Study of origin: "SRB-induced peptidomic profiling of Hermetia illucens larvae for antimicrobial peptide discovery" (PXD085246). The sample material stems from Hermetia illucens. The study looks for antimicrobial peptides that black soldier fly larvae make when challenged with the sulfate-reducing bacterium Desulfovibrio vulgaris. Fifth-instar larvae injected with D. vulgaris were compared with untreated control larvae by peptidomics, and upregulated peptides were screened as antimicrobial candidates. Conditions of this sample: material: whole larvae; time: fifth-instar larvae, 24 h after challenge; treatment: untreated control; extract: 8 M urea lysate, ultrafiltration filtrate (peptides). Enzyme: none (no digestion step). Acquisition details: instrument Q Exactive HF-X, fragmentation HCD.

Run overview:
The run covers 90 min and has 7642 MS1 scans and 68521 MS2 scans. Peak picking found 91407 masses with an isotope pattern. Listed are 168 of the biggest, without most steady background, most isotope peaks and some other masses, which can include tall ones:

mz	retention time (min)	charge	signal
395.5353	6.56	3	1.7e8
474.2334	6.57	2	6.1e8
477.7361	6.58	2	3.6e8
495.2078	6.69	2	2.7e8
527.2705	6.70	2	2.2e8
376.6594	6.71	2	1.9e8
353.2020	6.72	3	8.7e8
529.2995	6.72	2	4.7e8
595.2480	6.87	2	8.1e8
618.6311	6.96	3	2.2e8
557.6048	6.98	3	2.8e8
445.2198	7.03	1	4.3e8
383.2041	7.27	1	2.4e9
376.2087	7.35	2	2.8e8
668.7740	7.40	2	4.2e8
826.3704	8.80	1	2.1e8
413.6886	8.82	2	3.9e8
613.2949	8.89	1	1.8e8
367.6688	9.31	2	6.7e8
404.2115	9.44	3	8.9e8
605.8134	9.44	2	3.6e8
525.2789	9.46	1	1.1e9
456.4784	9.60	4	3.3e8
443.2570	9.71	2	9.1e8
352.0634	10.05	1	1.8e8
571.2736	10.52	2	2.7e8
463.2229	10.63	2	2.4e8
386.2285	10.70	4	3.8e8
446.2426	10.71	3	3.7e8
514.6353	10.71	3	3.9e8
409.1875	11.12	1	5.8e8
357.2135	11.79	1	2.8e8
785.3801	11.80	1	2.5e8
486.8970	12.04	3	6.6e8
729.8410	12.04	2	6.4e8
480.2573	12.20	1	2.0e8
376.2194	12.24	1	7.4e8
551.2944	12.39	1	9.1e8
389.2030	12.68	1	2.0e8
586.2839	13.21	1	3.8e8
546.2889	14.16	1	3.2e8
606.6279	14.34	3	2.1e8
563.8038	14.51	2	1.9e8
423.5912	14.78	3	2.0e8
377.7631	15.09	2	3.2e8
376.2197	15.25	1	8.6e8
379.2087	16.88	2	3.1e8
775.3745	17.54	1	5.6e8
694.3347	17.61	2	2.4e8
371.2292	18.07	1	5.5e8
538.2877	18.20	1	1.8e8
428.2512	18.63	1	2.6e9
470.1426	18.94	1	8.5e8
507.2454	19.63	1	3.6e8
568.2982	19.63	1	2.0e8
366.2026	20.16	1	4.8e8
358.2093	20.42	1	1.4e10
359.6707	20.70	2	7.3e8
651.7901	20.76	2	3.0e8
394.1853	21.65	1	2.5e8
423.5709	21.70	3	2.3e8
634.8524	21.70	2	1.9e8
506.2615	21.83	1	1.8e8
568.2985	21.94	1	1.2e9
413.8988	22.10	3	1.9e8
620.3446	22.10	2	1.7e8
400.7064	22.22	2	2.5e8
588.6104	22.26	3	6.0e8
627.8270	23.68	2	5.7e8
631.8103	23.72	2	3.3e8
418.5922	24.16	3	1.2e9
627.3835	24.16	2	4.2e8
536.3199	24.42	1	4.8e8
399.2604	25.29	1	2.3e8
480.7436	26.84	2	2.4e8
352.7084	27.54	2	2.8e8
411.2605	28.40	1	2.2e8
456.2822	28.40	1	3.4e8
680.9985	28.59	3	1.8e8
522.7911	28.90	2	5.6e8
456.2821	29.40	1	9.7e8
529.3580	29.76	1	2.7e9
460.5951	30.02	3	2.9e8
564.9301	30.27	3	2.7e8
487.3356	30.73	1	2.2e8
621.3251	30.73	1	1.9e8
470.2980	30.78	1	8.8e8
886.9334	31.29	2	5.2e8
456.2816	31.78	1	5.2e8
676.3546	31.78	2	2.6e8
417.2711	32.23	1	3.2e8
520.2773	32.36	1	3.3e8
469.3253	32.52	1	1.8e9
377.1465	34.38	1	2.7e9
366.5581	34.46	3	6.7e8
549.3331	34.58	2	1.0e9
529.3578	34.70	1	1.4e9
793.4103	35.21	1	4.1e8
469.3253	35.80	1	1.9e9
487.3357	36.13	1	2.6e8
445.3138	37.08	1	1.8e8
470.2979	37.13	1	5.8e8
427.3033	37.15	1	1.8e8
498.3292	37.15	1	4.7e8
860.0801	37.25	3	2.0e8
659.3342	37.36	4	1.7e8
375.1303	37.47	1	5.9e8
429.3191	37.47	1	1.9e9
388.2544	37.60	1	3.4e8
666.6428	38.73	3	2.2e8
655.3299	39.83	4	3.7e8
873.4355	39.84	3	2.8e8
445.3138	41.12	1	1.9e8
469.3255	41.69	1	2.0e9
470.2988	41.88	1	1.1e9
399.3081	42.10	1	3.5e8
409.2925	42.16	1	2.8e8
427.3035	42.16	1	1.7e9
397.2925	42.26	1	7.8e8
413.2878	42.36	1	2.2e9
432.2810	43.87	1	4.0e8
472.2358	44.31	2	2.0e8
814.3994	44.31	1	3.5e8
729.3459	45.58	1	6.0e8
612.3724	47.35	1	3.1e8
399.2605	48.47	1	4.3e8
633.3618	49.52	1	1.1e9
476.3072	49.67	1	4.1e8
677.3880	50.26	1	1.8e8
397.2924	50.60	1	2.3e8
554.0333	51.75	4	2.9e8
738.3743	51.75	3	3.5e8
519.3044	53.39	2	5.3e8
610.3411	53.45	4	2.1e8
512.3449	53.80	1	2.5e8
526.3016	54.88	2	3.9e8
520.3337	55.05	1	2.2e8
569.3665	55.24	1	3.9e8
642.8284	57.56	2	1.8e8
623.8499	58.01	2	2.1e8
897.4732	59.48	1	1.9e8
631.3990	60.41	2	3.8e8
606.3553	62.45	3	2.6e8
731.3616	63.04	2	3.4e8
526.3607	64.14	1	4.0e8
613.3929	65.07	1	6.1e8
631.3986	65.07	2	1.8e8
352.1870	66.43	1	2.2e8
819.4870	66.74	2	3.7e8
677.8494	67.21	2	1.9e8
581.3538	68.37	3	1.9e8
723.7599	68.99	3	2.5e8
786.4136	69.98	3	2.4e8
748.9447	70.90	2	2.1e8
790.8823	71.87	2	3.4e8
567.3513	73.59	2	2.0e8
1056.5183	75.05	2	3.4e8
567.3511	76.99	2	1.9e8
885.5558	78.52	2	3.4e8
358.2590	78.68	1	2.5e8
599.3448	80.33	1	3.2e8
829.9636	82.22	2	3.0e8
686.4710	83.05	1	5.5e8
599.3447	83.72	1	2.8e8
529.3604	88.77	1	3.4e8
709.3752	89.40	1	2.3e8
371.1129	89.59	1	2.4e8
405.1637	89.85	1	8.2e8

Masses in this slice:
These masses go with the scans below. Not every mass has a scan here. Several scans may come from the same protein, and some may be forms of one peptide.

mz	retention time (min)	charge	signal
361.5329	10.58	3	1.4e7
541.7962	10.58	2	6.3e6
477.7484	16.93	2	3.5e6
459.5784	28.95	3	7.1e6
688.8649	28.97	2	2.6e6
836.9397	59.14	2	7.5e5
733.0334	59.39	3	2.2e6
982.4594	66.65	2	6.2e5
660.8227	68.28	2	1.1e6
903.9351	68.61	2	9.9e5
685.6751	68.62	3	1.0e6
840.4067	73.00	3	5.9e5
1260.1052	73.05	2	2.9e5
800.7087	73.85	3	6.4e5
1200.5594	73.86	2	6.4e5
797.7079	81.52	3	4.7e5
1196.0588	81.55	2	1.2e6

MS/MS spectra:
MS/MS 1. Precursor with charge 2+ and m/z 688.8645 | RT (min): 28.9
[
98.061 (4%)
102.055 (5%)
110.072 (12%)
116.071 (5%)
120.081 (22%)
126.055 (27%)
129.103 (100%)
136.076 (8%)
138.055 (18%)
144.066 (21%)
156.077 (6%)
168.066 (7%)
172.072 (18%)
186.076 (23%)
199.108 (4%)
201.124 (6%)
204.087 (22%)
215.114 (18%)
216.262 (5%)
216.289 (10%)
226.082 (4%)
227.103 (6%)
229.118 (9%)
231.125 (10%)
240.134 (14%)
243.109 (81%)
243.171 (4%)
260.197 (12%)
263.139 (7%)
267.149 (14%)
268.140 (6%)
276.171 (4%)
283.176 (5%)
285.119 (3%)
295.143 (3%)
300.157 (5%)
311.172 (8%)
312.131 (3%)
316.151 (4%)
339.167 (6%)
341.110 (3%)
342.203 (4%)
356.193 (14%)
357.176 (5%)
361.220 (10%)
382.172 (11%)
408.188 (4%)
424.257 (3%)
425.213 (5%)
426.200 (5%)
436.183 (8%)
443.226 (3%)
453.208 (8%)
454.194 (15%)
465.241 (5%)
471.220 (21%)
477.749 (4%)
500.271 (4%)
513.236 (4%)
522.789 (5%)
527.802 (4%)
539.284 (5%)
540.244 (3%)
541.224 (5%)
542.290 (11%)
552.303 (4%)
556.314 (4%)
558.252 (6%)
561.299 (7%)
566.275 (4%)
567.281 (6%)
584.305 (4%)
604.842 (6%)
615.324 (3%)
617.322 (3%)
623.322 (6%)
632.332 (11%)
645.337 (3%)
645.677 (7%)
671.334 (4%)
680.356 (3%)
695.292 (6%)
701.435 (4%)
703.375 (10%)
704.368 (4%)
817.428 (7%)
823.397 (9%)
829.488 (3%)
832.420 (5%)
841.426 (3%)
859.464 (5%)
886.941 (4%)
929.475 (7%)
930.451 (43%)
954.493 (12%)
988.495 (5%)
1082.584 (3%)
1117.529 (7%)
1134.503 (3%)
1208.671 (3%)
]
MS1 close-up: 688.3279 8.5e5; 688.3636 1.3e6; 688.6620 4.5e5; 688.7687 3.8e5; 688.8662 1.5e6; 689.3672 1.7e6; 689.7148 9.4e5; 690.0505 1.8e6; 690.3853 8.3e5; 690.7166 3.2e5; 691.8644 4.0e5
Ranking:
  FFKHGLEEEKL: 0.99
Annotated peaks: Imm-E (102.055), Imm-H (110.072), Imm-F (120.081), y2-NH3 (243.171), y2 (260.197), a2 (267.149), b2 (295.143), b5-H2O^2 (300.157), y8^2 (477.749), y4-H2O (500.271), b4-H2O (542.290), y10^2 (615.324), b5 (617.322), b10^2 (623.322), p-NH3^2 (680.356), y7 (817.428), b7-H2O (841.426), y8 (954.493), b8 (988.495), y9 (1082.584), b9 (1117.529)

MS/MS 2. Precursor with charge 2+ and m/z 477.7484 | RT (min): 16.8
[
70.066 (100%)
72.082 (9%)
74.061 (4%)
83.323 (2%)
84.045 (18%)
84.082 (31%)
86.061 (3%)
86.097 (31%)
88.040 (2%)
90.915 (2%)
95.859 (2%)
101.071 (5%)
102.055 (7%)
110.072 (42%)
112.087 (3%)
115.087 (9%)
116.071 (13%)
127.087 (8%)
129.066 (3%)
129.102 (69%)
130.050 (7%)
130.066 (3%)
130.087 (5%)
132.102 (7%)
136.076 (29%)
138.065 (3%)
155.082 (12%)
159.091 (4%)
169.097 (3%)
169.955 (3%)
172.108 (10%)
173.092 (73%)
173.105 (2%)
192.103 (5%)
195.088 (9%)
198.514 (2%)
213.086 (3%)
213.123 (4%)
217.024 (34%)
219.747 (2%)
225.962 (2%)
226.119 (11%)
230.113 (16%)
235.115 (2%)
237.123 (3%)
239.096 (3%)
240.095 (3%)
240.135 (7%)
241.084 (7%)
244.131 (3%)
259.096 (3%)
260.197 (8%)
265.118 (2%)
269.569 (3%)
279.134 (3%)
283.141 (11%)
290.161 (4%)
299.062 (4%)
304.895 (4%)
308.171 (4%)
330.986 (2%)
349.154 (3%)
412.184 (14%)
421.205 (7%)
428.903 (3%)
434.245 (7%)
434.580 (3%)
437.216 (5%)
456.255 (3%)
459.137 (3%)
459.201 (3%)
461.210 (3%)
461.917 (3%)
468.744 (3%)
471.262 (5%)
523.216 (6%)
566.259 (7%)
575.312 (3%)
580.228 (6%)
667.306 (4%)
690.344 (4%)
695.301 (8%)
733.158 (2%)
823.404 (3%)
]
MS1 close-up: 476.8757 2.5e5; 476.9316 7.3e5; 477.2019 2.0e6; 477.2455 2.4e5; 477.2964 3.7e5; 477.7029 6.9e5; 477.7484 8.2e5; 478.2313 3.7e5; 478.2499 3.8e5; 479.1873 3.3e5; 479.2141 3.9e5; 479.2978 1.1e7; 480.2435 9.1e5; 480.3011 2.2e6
Against scan 1, the neutral mass is about 422.23 Da lighter. Shared peaks include that scan's y2. Shifted by that mass: that scan's b5 to 195.088 (b2 here), b8 to 566.259 (b5 here), b9 to 695.301 (b6 here).
Ranking:
  HGLEEEKL: 0.98
Annotated peaks: Imm-E-H2O (84.045), Imm-K-NH3 (84.082), Imm-L/I (86.097), Imm-E (102.055), Imm-H (110.072), y1 (132.102), b2 (195.088), y2 (260.197), b3-H2O (290.161), b3 (308.171), b4 (437.216), p-H2O^2 (468.744), b5 (566.259), a6 (667.306), b6 (695.301), b7 (823.404)

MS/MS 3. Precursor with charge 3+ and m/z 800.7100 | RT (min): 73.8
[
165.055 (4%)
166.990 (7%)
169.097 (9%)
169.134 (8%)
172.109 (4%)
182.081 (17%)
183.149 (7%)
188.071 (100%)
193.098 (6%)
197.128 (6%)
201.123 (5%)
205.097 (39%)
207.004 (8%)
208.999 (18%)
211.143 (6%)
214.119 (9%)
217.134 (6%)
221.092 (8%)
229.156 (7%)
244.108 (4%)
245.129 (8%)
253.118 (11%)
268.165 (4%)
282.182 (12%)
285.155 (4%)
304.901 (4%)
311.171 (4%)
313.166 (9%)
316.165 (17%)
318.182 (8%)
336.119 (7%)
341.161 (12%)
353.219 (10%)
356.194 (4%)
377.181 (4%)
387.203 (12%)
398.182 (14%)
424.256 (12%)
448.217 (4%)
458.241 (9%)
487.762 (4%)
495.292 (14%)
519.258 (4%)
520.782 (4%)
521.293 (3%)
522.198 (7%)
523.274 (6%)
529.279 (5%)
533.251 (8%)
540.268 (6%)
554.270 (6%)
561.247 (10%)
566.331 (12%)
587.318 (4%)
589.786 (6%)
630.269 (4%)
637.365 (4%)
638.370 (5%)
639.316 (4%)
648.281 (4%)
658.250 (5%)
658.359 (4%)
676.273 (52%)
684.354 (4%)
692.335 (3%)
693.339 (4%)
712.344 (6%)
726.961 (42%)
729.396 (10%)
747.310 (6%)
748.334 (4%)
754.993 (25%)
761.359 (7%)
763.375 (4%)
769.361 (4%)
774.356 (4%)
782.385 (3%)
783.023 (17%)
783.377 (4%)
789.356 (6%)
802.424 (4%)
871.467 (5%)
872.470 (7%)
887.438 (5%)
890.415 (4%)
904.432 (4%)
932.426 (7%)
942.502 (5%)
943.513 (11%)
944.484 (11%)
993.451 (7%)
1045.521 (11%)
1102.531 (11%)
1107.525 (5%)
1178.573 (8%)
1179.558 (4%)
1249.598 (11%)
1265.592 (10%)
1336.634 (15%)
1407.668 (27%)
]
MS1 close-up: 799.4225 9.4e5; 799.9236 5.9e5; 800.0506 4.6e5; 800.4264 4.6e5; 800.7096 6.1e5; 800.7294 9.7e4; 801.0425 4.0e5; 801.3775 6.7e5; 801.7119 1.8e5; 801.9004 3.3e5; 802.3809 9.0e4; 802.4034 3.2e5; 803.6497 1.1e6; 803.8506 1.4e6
Ranking:
  SAPVYGHGYLGYAAPGWGYDIW: 0.90
Annotated peaks: y1 (205.097), y2 (318.182), b7 (712.344), b8 (769.361), a9 (904.432), b9 (932.426), y8 (993.451), b10 (1045.521), b11 (1102.531), b12 (1265.592), b13 (1336.634), b14 (1407.668)

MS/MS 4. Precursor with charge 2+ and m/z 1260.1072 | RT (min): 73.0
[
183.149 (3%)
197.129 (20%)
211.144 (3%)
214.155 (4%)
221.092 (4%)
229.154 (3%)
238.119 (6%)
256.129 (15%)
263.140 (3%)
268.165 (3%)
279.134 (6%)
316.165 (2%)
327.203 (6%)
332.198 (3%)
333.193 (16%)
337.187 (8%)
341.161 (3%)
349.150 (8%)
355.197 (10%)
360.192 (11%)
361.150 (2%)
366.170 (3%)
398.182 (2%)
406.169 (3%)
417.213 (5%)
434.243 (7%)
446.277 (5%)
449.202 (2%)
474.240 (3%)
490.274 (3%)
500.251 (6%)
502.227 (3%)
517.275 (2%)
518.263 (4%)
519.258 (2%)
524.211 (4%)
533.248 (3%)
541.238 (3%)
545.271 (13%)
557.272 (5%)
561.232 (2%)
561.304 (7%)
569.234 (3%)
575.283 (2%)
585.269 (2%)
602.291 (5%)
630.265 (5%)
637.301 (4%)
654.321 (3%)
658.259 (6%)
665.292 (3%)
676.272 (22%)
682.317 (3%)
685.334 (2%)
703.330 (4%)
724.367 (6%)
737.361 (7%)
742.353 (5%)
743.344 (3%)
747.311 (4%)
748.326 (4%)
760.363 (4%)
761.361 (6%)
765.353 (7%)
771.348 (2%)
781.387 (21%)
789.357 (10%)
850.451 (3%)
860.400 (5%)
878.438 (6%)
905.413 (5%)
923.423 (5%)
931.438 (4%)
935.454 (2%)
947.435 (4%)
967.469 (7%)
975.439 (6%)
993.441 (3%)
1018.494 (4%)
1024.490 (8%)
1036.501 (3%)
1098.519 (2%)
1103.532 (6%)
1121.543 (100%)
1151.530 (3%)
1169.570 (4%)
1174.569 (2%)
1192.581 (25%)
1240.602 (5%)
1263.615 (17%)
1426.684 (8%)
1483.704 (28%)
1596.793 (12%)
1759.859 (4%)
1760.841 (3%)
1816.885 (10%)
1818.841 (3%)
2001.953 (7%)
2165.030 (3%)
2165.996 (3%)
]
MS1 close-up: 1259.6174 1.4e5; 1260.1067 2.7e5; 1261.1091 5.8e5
Ranking:
  SAPVYGQGYLGYAAPGWGYDIWK: 0.99
Annotated peaks: internal-PV (197.129), internal-YG (221.092), b3-H2O (238.119), b3 (256.129), internal-VY (263.140), internal-APV (268.165), y2-NH3 (316.165), a4 (327.203), y2 (333.193), b4-H2O (337.187), internal-PGW (341.161), internal-YGQ (349.150), b4 (355.197), internal-PVY (360.192), internal-PGWG (398.182), internal-PVYG (417.213), y3 (446.277), internal-GYDI (449.202), b5-H2O (500.251), b5 (518.263), internal-PVYGQ (545.271), b6-H2O (557.272), y4 (561.304), b6 (575.283), internal-PVYGQG (602.291), internal-PGWGYD (676.272), b7-H2O (685.334), y5 (724.367), y13^2 (742.353), b8-NH3 (743.344), b8 (760.363), y6 (781.387), b9-H2O (905.413), b9 (923.423), y7 (967.469), b10-H2O (1018.494), y8 (1024.490), b10 (1036.501), y9-H2O (1103.532), y9 (1121.543), y10-H2O (1174.569), y10 (1192.581), y11 (1263.615), y12 (1426.684), y13 (1483.704), y14 (1596.793), y15 (1759.859), y16 (1816.885), y18 (2001.953), y19 (2165.030)

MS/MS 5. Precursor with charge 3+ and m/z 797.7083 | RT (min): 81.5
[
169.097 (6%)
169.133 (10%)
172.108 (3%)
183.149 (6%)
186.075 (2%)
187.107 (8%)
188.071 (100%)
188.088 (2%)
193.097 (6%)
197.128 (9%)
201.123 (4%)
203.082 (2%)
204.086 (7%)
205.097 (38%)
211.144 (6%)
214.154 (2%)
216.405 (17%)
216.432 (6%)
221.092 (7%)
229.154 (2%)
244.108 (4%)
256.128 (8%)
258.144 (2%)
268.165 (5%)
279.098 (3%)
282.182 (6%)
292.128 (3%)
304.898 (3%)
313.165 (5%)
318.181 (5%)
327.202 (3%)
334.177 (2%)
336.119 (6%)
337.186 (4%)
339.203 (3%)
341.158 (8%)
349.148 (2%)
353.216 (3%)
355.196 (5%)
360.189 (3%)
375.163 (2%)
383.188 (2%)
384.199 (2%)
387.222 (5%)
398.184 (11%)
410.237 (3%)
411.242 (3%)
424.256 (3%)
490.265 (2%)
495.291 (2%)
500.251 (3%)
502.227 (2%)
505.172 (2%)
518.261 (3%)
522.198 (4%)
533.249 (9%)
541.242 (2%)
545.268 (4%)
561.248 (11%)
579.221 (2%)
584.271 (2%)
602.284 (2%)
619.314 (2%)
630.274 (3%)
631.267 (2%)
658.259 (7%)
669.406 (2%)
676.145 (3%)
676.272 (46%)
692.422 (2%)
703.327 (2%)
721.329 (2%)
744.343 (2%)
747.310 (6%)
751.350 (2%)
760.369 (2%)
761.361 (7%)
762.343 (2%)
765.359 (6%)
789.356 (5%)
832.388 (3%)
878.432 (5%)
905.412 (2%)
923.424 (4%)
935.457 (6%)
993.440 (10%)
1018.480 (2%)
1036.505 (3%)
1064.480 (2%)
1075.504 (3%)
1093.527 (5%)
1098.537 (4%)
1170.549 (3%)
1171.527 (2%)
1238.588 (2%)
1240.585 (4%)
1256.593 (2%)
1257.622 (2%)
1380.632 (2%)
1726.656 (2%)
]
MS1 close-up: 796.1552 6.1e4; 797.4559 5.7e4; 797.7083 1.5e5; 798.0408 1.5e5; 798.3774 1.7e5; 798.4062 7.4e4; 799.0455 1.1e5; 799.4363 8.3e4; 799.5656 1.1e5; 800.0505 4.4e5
Compared with scan 4, the neutral mass is about 128.10 Da lighter. Shared peaks include that scan's b3, b4, b5, b9 and b10. Moved by the same mass: that scan's y2 to 205.097 (y1 here), y3 to 318.181 (y2 here), y9 to 993.440 (y8 here), y10 to 1064.480 (y9 here).
Ranking:
  SAPVYGQGYLGYAAPGWGYDIW: 0.99
Annotated peaks: y1 (205.097), b3 (256.128), y2 (318.181), a4 (327.202), b4-H2O (337.186), b4 (355.196), a5 (490.265), b5-H2O (500.251), b5 (518.261), b9-H2O (905.412), b9 (923.424), y8 (993.440), b10 (1036.505), y9 (1064.480), b11 (1093.527), b12-H2O (1238.588), b12 (1256.593)

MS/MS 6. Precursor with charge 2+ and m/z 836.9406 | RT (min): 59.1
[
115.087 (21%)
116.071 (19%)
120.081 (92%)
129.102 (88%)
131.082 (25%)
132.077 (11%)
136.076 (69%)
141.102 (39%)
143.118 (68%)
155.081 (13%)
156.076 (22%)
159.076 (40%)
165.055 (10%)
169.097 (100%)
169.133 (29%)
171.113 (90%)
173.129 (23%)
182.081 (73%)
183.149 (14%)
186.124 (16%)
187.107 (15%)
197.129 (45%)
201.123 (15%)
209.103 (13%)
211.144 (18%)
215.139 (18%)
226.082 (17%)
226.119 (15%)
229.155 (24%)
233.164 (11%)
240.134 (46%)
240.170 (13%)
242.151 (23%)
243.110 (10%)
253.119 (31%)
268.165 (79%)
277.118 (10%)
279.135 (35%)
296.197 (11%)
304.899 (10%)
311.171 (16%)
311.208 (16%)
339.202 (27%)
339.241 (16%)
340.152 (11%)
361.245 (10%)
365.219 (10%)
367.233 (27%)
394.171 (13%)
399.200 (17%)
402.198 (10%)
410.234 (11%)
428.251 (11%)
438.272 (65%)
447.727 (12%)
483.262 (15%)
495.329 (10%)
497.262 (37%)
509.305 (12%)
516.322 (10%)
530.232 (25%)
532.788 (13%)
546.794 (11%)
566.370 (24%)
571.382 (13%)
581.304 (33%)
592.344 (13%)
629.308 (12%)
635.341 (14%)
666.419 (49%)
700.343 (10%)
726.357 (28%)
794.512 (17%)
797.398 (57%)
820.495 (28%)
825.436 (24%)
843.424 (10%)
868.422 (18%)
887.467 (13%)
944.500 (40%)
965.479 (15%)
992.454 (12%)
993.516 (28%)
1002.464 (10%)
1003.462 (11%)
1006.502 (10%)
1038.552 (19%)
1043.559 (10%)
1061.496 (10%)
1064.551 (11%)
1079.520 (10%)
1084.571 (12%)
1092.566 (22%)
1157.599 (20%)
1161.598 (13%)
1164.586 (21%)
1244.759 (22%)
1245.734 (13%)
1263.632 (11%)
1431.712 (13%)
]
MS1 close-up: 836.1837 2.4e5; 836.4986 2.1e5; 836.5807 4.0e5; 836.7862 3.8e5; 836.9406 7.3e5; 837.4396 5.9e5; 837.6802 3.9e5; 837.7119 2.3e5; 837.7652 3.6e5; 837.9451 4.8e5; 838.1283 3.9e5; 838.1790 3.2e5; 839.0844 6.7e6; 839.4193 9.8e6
Ranking:
  GIAPAVSAYHAPVVSAY: 0.99
Annotated peaks: Imm-Y (136.076), a2 (143.118), b2 (171.113), y1 (182.081), internal-APA (240.134), b3 (242.151), y2 (253.119), internal-PAV (268.165), internal-PVV (296.197), a4 (311.208), b4 (339.202), y3 (340.152), internal-APVV (367.233), b5 (410.234), b6 (509.305), y6 (635.341), y8-H2O (825.436), y8 (843.424), y9 (1006.502), b11 (1038.552), y11 (1164.586), y12 (1263.632), y14 (1431.712)

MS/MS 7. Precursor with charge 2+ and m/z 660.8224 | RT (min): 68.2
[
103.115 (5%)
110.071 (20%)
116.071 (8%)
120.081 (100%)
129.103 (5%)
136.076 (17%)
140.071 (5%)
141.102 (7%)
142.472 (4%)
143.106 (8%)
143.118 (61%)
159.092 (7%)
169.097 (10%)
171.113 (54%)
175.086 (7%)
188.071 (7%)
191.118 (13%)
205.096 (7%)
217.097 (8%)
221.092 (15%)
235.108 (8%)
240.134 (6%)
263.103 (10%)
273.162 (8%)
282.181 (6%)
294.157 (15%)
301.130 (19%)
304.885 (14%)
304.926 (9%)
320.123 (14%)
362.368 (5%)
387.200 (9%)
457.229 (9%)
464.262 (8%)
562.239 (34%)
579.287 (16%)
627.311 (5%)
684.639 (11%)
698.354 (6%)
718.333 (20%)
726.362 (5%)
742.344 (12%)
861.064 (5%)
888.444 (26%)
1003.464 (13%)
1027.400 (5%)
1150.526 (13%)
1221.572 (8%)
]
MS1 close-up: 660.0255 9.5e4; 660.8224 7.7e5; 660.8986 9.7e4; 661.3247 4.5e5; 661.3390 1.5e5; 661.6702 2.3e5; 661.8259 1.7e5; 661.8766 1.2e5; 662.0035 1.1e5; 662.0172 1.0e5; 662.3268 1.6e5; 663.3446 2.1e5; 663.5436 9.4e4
Ranking:
  VAFDGLGVHYGW: 0.99
Annotated peaks: Imm-H (110.071), Imm-F (120.081), Imm-Y (136.076), a2 (143.118), Imm-W (159.092), b2 (171.113), y1 (205.096), internal-YG (221.092), internal-FD-CO (235.108), internal-FD (263.103), internal-GVH (294.157), internal-HY (301.130), internal-FDG (320.123), y4 (562.239), y6 (718.333), y8 (888.444), y9 (1003.464), y10 (1150.526), y11 (1221.572)

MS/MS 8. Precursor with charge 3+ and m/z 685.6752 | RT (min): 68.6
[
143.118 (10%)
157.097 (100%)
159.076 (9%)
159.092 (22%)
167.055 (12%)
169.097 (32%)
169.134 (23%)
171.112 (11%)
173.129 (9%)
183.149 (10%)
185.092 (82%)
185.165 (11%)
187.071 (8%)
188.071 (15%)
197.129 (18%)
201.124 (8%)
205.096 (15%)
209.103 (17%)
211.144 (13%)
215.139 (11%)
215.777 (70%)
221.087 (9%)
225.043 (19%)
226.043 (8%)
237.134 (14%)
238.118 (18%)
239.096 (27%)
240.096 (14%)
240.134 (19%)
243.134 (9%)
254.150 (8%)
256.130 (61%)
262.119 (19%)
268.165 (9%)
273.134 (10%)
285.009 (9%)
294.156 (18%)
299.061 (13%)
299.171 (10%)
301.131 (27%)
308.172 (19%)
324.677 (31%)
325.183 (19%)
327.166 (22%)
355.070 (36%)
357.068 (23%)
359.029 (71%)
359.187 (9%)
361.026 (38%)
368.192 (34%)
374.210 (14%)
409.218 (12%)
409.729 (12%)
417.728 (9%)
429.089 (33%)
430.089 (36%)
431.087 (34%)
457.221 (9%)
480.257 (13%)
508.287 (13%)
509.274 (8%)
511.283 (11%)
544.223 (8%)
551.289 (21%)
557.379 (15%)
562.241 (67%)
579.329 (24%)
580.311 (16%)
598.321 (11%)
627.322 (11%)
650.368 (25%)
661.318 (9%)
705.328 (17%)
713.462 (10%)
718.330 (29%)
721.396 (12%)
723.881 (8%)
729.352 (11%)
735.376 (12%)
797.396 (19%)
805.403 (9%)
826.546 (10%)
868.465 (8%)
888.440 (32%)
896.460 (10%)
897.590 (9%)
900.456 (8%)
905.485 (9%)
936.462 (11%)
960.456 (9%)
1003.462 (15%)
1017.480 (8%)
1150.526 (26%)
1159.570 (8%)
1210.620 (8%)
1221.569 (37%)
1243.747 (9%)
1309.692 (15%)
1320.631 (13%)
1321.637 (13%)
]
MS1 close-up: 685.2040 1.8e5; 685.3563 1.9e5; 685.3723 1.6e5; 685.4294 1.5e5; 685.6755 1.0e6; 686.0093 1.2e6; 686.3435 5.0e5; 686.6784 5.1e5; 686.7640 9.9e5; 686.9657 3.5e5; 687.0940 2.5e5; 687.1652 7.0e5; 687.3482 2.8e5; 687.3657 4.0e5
Against scan 7, the neutral mass is about 734.37 Da heavier. Shared peaks include that scan's y1, y4, y6, y8, y9, y10 and y11. Shifted by that mass: scan 7's b2 to 905.485 (b10 here).
Ranking:
  SPAATVAHVAFDGLGVHYGW: 0.99
Annotated peaks: a2 (157.097), Imm-W (159.092), b2 (185.092), y1 (205.096), b3-H2O (238.118), internal-PAA (240.134), b3 (256.130), y2 (262.119), internal-GVH (294.156), a4 (299.171), internal-VAH (308.172), b4 (327.166), b8-H2O^2 (359.187), b8^2 (368.192), internal-TVAH (409.218), b9^2 (417.728), internal-GVHY (457.221), b6-H2O (509.274), y4 (562.241), b7-H2O (580.311), b7 (598.321), y6 (718.330), y13^2 (729.352), b8 (735.376), y15-H2O^2 (805.403), y8 (888.440), y17^2 (900.456), b10 (905.485), y9 (1003.462), y10 (1150.526), y11 (1221.569), y12 (1320.631), y12 isotope (1321.637)

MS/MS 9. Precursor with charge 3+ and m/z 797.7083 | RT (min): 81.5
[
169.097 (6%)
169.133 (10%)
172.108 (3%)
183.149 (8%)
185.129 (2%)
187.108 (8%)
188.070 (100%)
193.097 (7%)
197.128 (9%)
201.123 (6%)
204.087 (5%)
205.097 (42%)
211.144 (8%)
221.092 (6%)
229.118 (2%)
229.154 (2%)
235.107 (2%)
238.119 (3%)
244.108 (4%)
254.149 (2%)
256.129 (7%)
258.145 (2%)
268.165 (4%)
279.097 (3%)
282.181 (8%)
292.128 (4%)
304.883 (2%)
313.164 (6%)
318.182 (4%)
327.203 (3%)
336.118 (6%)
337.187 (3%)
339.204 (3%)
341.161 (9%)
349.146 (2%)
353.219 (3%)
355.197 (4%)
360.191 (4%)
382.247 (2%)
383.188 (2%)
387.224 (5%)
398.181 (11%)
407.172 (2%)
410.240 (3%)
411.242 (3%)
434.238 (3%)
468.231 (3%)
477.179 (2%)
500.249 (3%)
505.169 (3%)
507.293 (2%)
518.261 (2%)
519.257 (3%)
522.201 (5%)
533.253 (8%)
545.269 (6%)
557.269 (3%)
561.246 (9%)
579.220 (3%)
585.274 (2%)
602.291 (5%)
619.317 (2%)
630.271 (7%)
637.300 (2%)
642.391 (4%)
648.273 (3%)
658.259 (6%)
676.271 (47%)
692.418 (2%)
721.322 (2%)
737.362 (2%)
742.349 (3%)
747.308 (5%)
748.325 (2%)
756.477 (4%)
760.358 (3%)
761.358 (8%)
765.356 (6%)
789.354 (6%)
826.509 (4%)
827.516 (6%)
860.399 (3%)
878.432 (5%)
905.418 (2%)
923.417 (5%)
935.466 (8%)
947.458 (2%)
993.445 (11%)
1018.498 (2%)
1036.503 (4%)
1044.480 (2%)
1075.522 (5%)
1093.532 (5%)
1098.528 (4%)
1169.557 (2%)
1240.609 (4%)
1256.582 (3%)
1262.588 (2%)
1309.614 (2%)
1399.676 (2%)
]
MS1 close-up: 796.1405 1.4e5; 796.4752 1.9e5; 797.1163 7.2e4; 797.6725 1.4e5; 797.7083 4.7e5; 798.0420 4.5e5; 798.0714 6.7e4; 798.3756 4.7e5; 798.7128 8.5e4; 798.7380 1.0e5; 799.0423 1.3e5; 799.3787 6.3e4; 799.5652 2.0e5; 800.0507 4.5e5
The same precursor as scan 5 and at about the same time. Shared peaks include that scan's b5, b9, b10, b11, b12, y1, y2 and y8.
Ranking:
  SAPVYGQGYLGYAAPGWGYDIW: 0.99
Annotated peaks: y1 (205.097), b3-H2O (238.119), b3 (256.129), y2 (318.182), a4 (327.203), b4-H2O (337.187), b4 (355.197), b5-H2O (500.249), b5 (518.261), b6-H2O (557.269), b8-H2O (742.349), b8 (760.358), b9-H2O (905.418), b9 (923.417), y8 (993.445), b10-H2O (1018.498), b10 (1036.503), b11-H2O (1075.522), b11 (1093.532), b12 (1256.582), b13-H2O (1309.614)

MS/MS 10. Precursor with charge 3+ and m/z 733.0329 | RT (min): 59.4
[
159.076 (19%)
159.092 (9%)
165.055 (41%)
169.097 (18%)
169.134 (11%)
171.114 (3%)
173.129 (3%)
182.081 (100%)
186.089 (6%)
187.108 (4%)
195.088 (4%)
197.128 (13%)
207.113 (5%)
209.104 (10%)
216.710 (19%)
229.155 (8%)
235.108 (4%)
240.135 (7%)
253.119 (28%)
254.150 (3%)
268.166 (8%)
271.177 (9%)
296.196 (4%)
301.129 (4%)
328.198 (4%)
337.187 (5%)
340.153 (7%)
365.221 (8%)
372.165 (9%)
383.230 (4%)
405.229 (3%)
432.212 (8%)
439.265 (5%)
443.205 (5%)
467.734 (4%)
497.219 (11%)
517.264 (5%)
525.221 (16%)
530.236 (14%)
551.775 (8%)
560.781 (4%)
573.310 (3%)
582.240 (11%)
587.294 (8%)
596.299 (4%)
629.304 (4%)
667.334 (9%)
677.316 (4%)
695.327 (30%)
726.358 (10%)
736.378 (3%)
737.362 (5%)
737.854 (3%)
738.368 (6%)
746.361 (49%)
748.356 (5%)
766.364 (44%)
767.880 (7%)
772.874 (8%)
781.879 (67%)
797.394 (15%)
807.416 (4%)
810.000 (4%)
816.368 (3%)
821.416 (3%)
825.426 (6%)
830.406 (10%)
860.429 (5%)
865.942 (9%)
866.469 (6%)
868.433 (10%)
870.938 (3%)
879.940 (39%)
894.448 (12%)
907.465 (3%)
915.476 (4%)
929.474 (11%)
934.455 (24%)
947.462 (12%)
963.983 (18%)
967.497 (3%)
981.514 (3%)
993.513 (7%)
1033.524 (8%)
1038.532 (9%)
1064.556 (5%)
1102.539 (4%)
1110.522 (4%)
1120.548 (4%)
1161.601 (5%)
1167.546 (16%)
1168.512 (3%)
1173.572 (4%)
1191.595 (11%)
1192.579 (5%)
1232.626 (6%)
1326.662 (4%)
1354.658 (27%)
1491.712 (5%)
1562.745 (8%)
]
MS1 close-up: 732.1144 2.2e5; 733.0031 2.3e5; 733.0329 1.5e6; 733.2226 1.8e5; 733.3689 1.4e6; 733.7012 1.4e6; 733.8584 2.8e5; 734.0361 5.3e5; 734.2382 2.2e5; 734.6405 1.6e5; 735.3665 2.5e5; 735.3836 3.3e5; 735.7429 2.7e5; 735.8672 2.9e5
Against scan 6, the neutral mass is about 524.21 Da heavier. Recurring here: that scan's y1, y2 and y3. Moved by the same mass: that scan's b2 to 695.327 (b7 here), b3 to 766.364 (b8 here), b5 to 934.455 (b10 here), b6 to 1033.524 (b11 here), b11 to 1562.745 (b16 here).
Ranking:
  SGWGHGIAPAVSAYHAPVVSAY: 0.99
Annotated peaks: internal-SA (159.076), Imm-W (159.092), internal-AP (169.097), internal-PV-CO (169.134), internal-GI (171.114), y1 (182.081), internal-VS (187.108), internal-GH (195.088), internal-PV (197.128), internal-HA (209.104), y2-H2O (235.108), internal-APA (240.135), y2 (253.119), internal-PAV (268.166), internal-PVV (296.196), internal-YH (301.129), y3 (340.153), internal-AYH (372.165), internal-PVVS (383.230), b9^2 (432.212), internal-AYHA (443.205), b10^2 (467.734), b11^2 (517.264), b5 (525.221), b12-H2O^2 (551.775), b12^2 (560.781), b6 (582.240), b13-H2O^2 (587.294), b13^2 (596.299), a7 (667.334), b7-H2O (677.316), b7 (695.327), b15-H2O^2 (737.362), a8 (738.368), b15^2 (746.361), b8-H2O (748.356), b8 (766.364), b16-H2O^2 (772.874), b16^2 (781.879), y8-H2O (825.426), b17^2 (830.406), b18-H2O^2 (870.938), b18^2 (879.940), b19^2 (929.474), b10 (934.455), b20-H2O^2 (963.983), b11 (1033.524), b12-H2O (1102.539), b12 (1120.548), b13-H2O (1173.572), b13 (1191.595), a14 (1326.662), b14 (1354.658), b15 (1491.712), b16 (1562.745)

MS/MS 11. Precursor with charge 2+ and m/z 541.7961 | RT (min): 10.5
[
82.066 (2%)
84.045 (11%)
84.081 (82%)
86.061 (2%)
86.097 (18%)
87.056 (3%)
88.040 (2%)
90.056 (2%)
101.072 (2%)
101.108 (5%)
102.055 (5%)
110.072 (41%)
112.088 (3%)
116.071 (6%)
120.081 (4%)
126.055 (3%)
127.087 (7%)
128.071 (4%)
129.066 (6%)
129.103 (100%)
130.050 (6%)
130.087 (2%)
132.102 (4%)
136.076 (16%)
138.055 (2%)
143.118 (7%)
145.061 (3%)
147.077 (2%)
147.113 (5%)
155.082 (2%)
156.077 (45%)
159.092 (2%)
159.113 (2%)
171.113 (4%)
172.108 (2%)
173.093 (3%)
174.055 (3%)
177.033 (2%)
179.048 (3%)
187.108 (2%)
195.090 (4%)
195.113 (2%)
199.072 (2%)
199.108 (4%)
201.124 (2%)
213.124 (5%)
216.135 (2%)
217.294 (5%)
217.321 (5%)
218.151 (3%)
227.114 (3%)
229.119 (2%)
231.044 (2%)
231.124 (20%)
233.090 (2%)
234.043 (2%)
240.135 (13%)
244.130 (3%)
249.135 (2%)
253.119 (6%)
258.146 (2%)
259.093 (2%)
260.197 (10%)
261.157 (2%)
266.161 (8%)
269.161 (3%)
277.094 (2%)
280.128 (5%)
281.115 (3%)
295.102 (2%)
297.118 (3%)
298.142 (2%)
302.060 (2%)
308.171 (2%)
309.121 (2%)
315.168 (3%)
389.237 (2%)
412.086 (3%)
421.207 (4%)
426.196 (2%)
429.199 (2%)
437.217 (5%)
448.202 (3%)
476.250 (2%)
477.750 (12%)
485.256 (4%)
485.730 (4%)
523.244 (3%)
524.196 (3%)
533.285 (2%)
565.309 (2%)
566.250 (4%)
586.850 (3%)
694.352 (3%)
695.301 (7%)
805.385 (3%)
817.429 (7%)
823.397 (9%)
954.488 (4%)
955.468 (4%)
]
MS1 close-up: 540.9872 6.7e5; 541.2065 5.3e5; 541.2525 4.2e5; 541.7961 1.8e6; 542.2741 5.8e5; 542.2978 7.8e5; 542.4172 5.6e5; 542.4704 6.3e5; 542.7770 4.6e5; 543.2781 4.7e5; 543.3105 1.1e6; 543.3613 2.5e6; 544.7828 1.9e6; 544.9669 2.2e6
Against scan 2, this peptide measures about 128.10 Da heavier. Shared peaks include scan 2's y1 and y2. Moved by the same mass: scan 2's b4 to 565.309 (b5 here), b5 to 694.352 (b6 here), b6 to 823.397 (b7 here).
Ranking:
  KHGLEEEKL: 0.99
Annotated peaks: Imm-E-H2O (84.045), Imm-K-NH3 (84.081), Imm-L/I (86.097), a1 (101.108), Imm-E (102.055), Imm-H (110.072), y1 (132.102), b2-NH3 (249.135), y2 (260.197), b2 (266.161), internal-HGL (308.171), y3 (389.237), internal-GLEE (429.199), internal-HGLE (437.217), b8^2 (476.250), y8^2 (477.750), p-NH3^2 (533.285), b5 (565.309), b6 (694.352), b7-H2O (805.385), y7 (817.429), b7 (823.397), y8 (954.488)

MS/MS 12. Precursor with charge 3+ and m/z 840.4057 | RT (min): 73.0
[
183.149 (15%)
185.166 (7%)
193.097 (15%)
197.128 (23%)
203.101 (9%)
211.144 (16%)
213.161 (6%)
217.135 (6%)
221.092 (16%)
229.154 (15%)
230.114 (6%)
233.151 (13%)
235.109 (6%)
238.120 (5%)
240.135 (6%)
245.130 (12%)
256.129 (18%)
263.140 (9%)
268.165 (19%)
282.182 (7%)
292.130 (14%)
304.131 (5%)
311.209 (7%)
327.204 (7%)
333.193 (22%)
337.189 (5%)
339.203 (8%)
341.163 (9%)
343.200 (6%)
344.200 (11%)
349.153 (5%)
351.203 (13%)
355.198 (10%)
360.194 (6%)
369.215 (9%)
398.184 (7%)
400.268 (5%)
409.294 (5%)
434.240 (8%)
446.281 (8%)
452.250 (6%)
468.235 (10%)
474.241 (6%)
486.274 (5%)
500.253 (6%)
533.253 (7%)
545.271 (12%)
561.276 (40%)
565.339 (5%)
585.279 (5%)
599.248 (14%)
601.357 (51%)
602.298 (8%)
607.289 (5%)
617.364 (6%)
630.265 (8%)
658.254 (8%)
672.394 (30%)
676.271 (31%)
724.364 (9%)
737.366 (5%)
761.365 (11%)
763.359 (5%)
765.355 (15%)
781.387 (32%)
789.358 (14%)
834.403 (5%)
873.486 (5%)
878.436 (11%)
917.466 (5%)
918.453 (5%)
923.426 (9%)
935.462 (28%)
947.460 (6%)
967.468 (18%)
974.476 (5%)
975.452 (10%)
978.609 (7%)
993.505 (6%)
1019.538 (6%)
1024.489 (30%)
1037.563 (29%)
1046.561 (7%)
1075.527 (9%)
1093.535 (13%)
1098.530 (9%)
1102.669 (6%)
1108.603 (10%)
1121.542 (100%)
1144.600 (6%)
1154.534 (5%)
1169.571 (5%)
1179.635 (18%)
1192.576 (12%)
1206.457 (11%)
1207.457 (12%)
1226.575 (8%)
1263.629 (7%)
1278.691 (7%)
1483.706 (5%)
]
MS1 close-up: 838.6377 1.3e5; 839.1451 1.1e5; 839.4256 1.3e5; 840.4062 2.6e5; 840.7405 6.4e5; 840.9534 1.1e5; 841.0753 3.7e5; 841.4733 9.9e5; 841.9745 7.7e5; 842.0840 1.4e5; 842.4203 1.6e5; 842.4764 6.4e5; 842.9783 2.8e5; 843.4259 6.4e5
Same neutral mass as scan 4, at another charge and at about the same time. The peaks in common include scan 4's y5, y6, y7, y8, y9, y10, y11 and y13.
Ranking:
  SAPVYGQGYLGYAAPGWGYDIWK: 0.99
Annotated peaks: b3-H2O (238.120), internal-AAP (240.135), b3 (256.129), internal-APV (268.165), internal-GYA (292.130), a4 (327.204), y2 (333.193), b4-H2O (337.189), internal-PGW (341.163), internal-YGQ (349.153), b4 (355.198), internal-PVY (360.194), internal-PGWG (398.184), y3 (446.281), b5-H2O (500.253), internal-PVYGQ (545.271), y9^2 (561.276), internal-PVYGQG (602.298), internal-PGWGYD (676.271), y5 (724.364), y6 (781.387), p-H2O^3 (834.403), b9 (923.426), y7 (967.468), y8 (1024.489), b11-H2O (1075.527), b11 (1093.535), y9 (1121.542), y10 (1192.576), y11 (1263.629), y13 (1483.706)

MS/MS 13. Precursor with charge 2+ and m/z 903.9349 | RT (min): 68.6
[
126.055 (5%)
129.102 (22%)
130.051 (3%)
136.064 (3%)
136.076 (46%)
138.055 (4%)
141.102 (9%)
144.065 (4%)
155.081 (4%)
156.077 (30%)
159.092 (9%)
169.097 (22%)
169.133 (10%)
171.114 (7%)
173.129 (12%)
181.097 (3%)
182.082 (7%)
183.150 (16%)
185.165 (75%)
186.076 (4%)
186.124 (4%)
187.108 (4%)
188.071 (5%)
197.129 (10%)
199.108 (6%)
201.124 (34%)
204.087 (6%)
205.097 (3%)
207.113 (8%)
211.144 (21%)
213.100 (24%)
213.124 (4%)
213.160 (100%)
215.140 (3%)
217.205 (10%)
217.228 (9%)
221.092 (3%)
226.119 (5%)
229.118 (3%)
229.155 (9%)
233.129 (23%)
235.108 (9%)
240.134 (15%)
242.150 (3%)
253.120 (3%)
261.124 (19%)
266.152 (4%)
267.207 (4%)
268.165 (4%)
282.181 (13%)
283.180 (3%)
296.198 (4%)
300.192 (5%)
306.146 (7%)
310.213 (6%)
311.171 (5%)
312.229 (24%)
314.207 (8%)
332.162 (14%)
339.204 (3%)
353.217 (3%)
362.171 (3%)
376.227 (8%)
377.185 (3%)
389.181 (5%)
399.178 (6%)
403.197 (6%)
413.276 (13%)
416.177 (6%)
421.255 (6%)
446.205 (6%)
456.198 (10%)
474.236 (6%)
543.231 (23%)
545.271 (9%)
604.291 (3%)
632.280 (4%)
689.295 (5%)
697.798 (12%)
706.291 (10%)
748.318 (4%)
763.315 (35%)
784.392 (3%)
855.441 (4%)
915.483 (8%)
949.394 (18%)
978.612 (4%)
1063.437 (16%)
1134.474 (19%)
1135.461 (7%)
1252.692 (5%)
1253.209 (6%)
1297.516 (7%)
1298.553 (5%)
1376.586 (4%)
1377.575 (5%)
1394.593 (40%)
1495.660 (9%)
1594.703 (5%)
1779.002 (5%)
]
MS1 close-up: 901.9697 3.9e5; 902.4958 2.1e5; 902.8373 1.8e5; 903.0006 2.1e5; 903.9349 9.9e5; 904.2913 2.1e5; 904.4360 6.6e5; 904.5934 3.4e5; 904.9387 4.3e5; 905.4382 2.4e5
Ranking:
  VLVTPYANWGYSGWGH: 0.99
Annotated peaks: Imm-Y (136.076), y1 (156.077), Imm-W (159.092), internal-TP-CO (171.114), internal-VT-CO (173.129), internal-TP-H2O (181.097), a2 (185.165), internal-TP (199.108), internal-VT (201.124), internal-YA-CO (207.113), y2 (213.100), b2 (213.160), internal-GY (221.092), internal-PY-CO (233.129), internal-YA (235.108), internal-PY (261.124), internal-LVT-H2O (296.198), b3 (312.229), internal-LVT (314.207), internal-PYA (332.162), internal-TPY (362.171), y3 (399.178), b4 (413.276), internal-PYAN (446.205), y4 (456.198), y5 (543.231), internal-PYANW (632.280), y12^2 (697.798), y6 (706.291), y13^2 (748.318), y7 (763.315), y8 (949.394), y9 (1063.437), y10 (1134.474), y12-H2O (1376.586), y12-NH3 (1377.575), y12 (1394.593), y14 (1594.703)

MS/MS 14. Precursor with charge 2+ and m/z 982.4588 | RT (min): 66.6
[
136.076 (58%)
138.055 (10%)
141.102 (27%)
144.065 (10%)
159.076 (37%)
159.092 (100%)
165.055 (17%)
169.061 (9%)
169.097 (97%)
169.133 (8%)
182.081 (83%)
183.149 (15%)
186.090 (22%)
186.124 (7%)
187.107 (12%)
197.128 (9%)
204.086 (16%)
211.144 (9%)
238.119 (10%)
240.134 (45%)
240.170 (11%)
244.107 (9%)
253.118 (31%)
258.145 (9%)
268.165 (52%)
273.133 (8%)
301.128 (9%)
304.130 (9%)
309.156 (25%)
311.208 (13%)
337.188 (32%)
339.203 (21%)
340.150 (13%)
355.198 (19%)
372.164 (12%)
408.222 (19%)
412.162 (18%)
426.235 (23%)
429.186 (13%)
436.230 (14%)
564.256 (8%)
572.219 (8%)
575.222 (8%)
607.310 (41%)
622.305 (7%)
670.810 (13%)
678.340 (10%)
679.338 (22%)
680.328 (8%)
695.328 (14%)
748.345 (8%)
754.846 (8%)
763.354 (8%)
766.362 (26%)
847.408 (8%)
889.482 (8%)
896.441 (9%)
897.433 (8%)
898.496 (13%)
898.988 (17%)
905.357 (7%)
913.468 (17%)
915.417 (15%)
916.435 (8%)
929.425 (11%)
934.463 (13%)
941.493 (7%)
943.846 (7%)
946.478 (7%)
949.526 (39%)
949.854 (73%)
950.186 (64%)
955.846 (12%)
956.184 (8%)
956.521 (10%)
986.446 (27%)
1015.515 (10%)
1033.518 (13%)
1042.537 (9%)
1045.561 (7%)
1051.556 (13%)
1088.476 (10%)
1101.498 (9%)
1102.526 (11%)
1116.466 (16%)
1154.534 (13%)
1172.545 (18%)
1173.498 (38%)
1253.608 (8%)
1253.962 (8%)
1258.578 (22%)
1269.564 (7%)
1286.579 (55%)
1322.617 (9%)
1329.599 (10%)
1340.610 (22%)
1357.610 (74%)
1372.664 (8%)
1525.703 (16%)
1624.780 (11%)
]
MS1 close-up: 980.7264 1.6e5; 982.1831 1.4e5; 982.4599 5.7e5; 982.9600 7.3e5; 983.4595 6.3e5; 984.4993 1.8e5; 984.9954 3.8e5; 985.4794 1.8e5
Ranking:
  ANWGYSGWGHGIAPAVSAY: 0.99
Annotated peaks: Imm-Y (136.076), Imm-W (159.092), b2-NH3 (169.061), y1 (182.081), b2 (186.090), internal-APA (240.134), y2 (253.118), internal-AVS (258.145), internal-PAV (268.165), internal-GWG (301.128), internal-GIAP (339.203), y3 (340.150), internal-PAVS (355.198), b3 (372.164), b4-NH3 (412.162), internal-PAVSA (426.235), b4 (429.186), b5-NH3 (575.222), y6 (607.310), y7 (678.340), b15-NH3^2 (754.846), b15^2 (763.354), b17-H2O^2 (847.408), b8-NH3 (905.357), y11 (1042.537), a10 (1088.476), b10 (1116.466), b11 (1173.498), a12 (1258.578), b12-NH3 (1269.564), b12 (1286.579), b13 (1357.610), y14 (1372.664), b15 (1525.703), b16 (1624.780)

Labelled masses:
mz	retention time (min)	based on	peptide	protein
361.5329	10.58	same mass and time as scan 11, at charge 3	KHGLEEEKL	Translationally-controlled tumor protein homolog (A0A7R8YYH1)
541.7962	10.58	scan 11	KHGLEEEKL	Translationally-controlled tumor protein homolog (A0A7R8YYH1)
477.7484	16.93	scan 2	HGLEEEKL	Translationally-controlled tumor protein homolog (A0A7R8YYH1)
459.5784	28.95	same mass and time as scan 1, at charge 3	FFKHGLEEEKL	Translationally-controlled tumor protein homolog (A0A7R8YYH1)
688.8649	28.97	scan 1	FFKHGLEEEKL	Translationally-controlled tumor protein homolog (A0A7R8YYH1)
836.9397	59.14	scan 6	GIAPAVSAYHAPVVSAY	Uncharacterized protein (A0A7R8YPM6)
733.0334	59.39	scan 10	SGWGHGIAPAVSAYHAPVVSAY	Uncharacterized protein (A0A7R8YPM6)
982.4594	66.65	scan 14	ANWGYSGWGHGIAPAVSAY	Uncharacterized protein (A0A7R8YPM6)
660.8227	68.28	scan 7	VAFDGLGVHYGW	Uncharacterized protein (A0A7R8UYG3)
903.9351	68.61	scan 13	VLVTPYANWGYSGWGH	Uncharacterized protein (A0A7R8YPM6)
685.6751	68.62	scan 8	SPAATVAHVAFDGLGVHYGW	Uncharacterized protein (A0A7R8UYG3)
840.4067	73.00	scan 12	SAPVYGQGYLGYAAPGWGYDIWK	Uncharacterized protein (A0A7R8YPM6)
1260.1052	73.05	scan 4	SAPVYGQGYLGYAAPGWGYDIWK	Uncharacterized protein (A0A7R8YPM6)
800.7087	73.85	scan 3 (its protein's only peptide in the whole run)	SAPVYGHGYLGYAAPGWGYDIW	Uncharacterized protein (A0A7R8UJ02) (rests on one peptide)
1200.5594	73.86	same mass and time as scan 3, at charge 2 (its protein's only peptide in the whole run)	SAPVYGHGYLGYAAPGWGYDIW	Uncharacterized protein (A0A7R8UJ02) (rests on one peptide)
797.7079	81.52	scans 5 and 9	SAPVYGQGYLGYAAPGWGYDIW	Uncharacterized protein (A0A7R8YPM6)
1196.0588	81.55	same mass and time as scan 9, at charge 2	SAPVYGQGYLGYAAPGWGYDIW	Uncharacterized protein (A0A7R8YPM6)

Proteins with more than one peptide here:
- Scans 1, 2 and 11: 3 peptides of Translationally-controlled tumor protein homolog (HERILL_LOCUS11997, A0A7R8YYH1). These scans cover residues 162-172 of its 172 residues.
- Scans 4, 5, 6, 9, 10, 12, 13 and 14: 6 peptides of Uncharacterized protein (HERILL_LOCUS4037, A0A7R8YPM6). These scans cover residues 17-72 of its 76 residues.
- Scans 7 and 8: 2 peptides of Uncharacterized protein (HERILL_LOCUS10927, A0A7R8UYG3). These scans cover residues 209-228 of its 228 residues.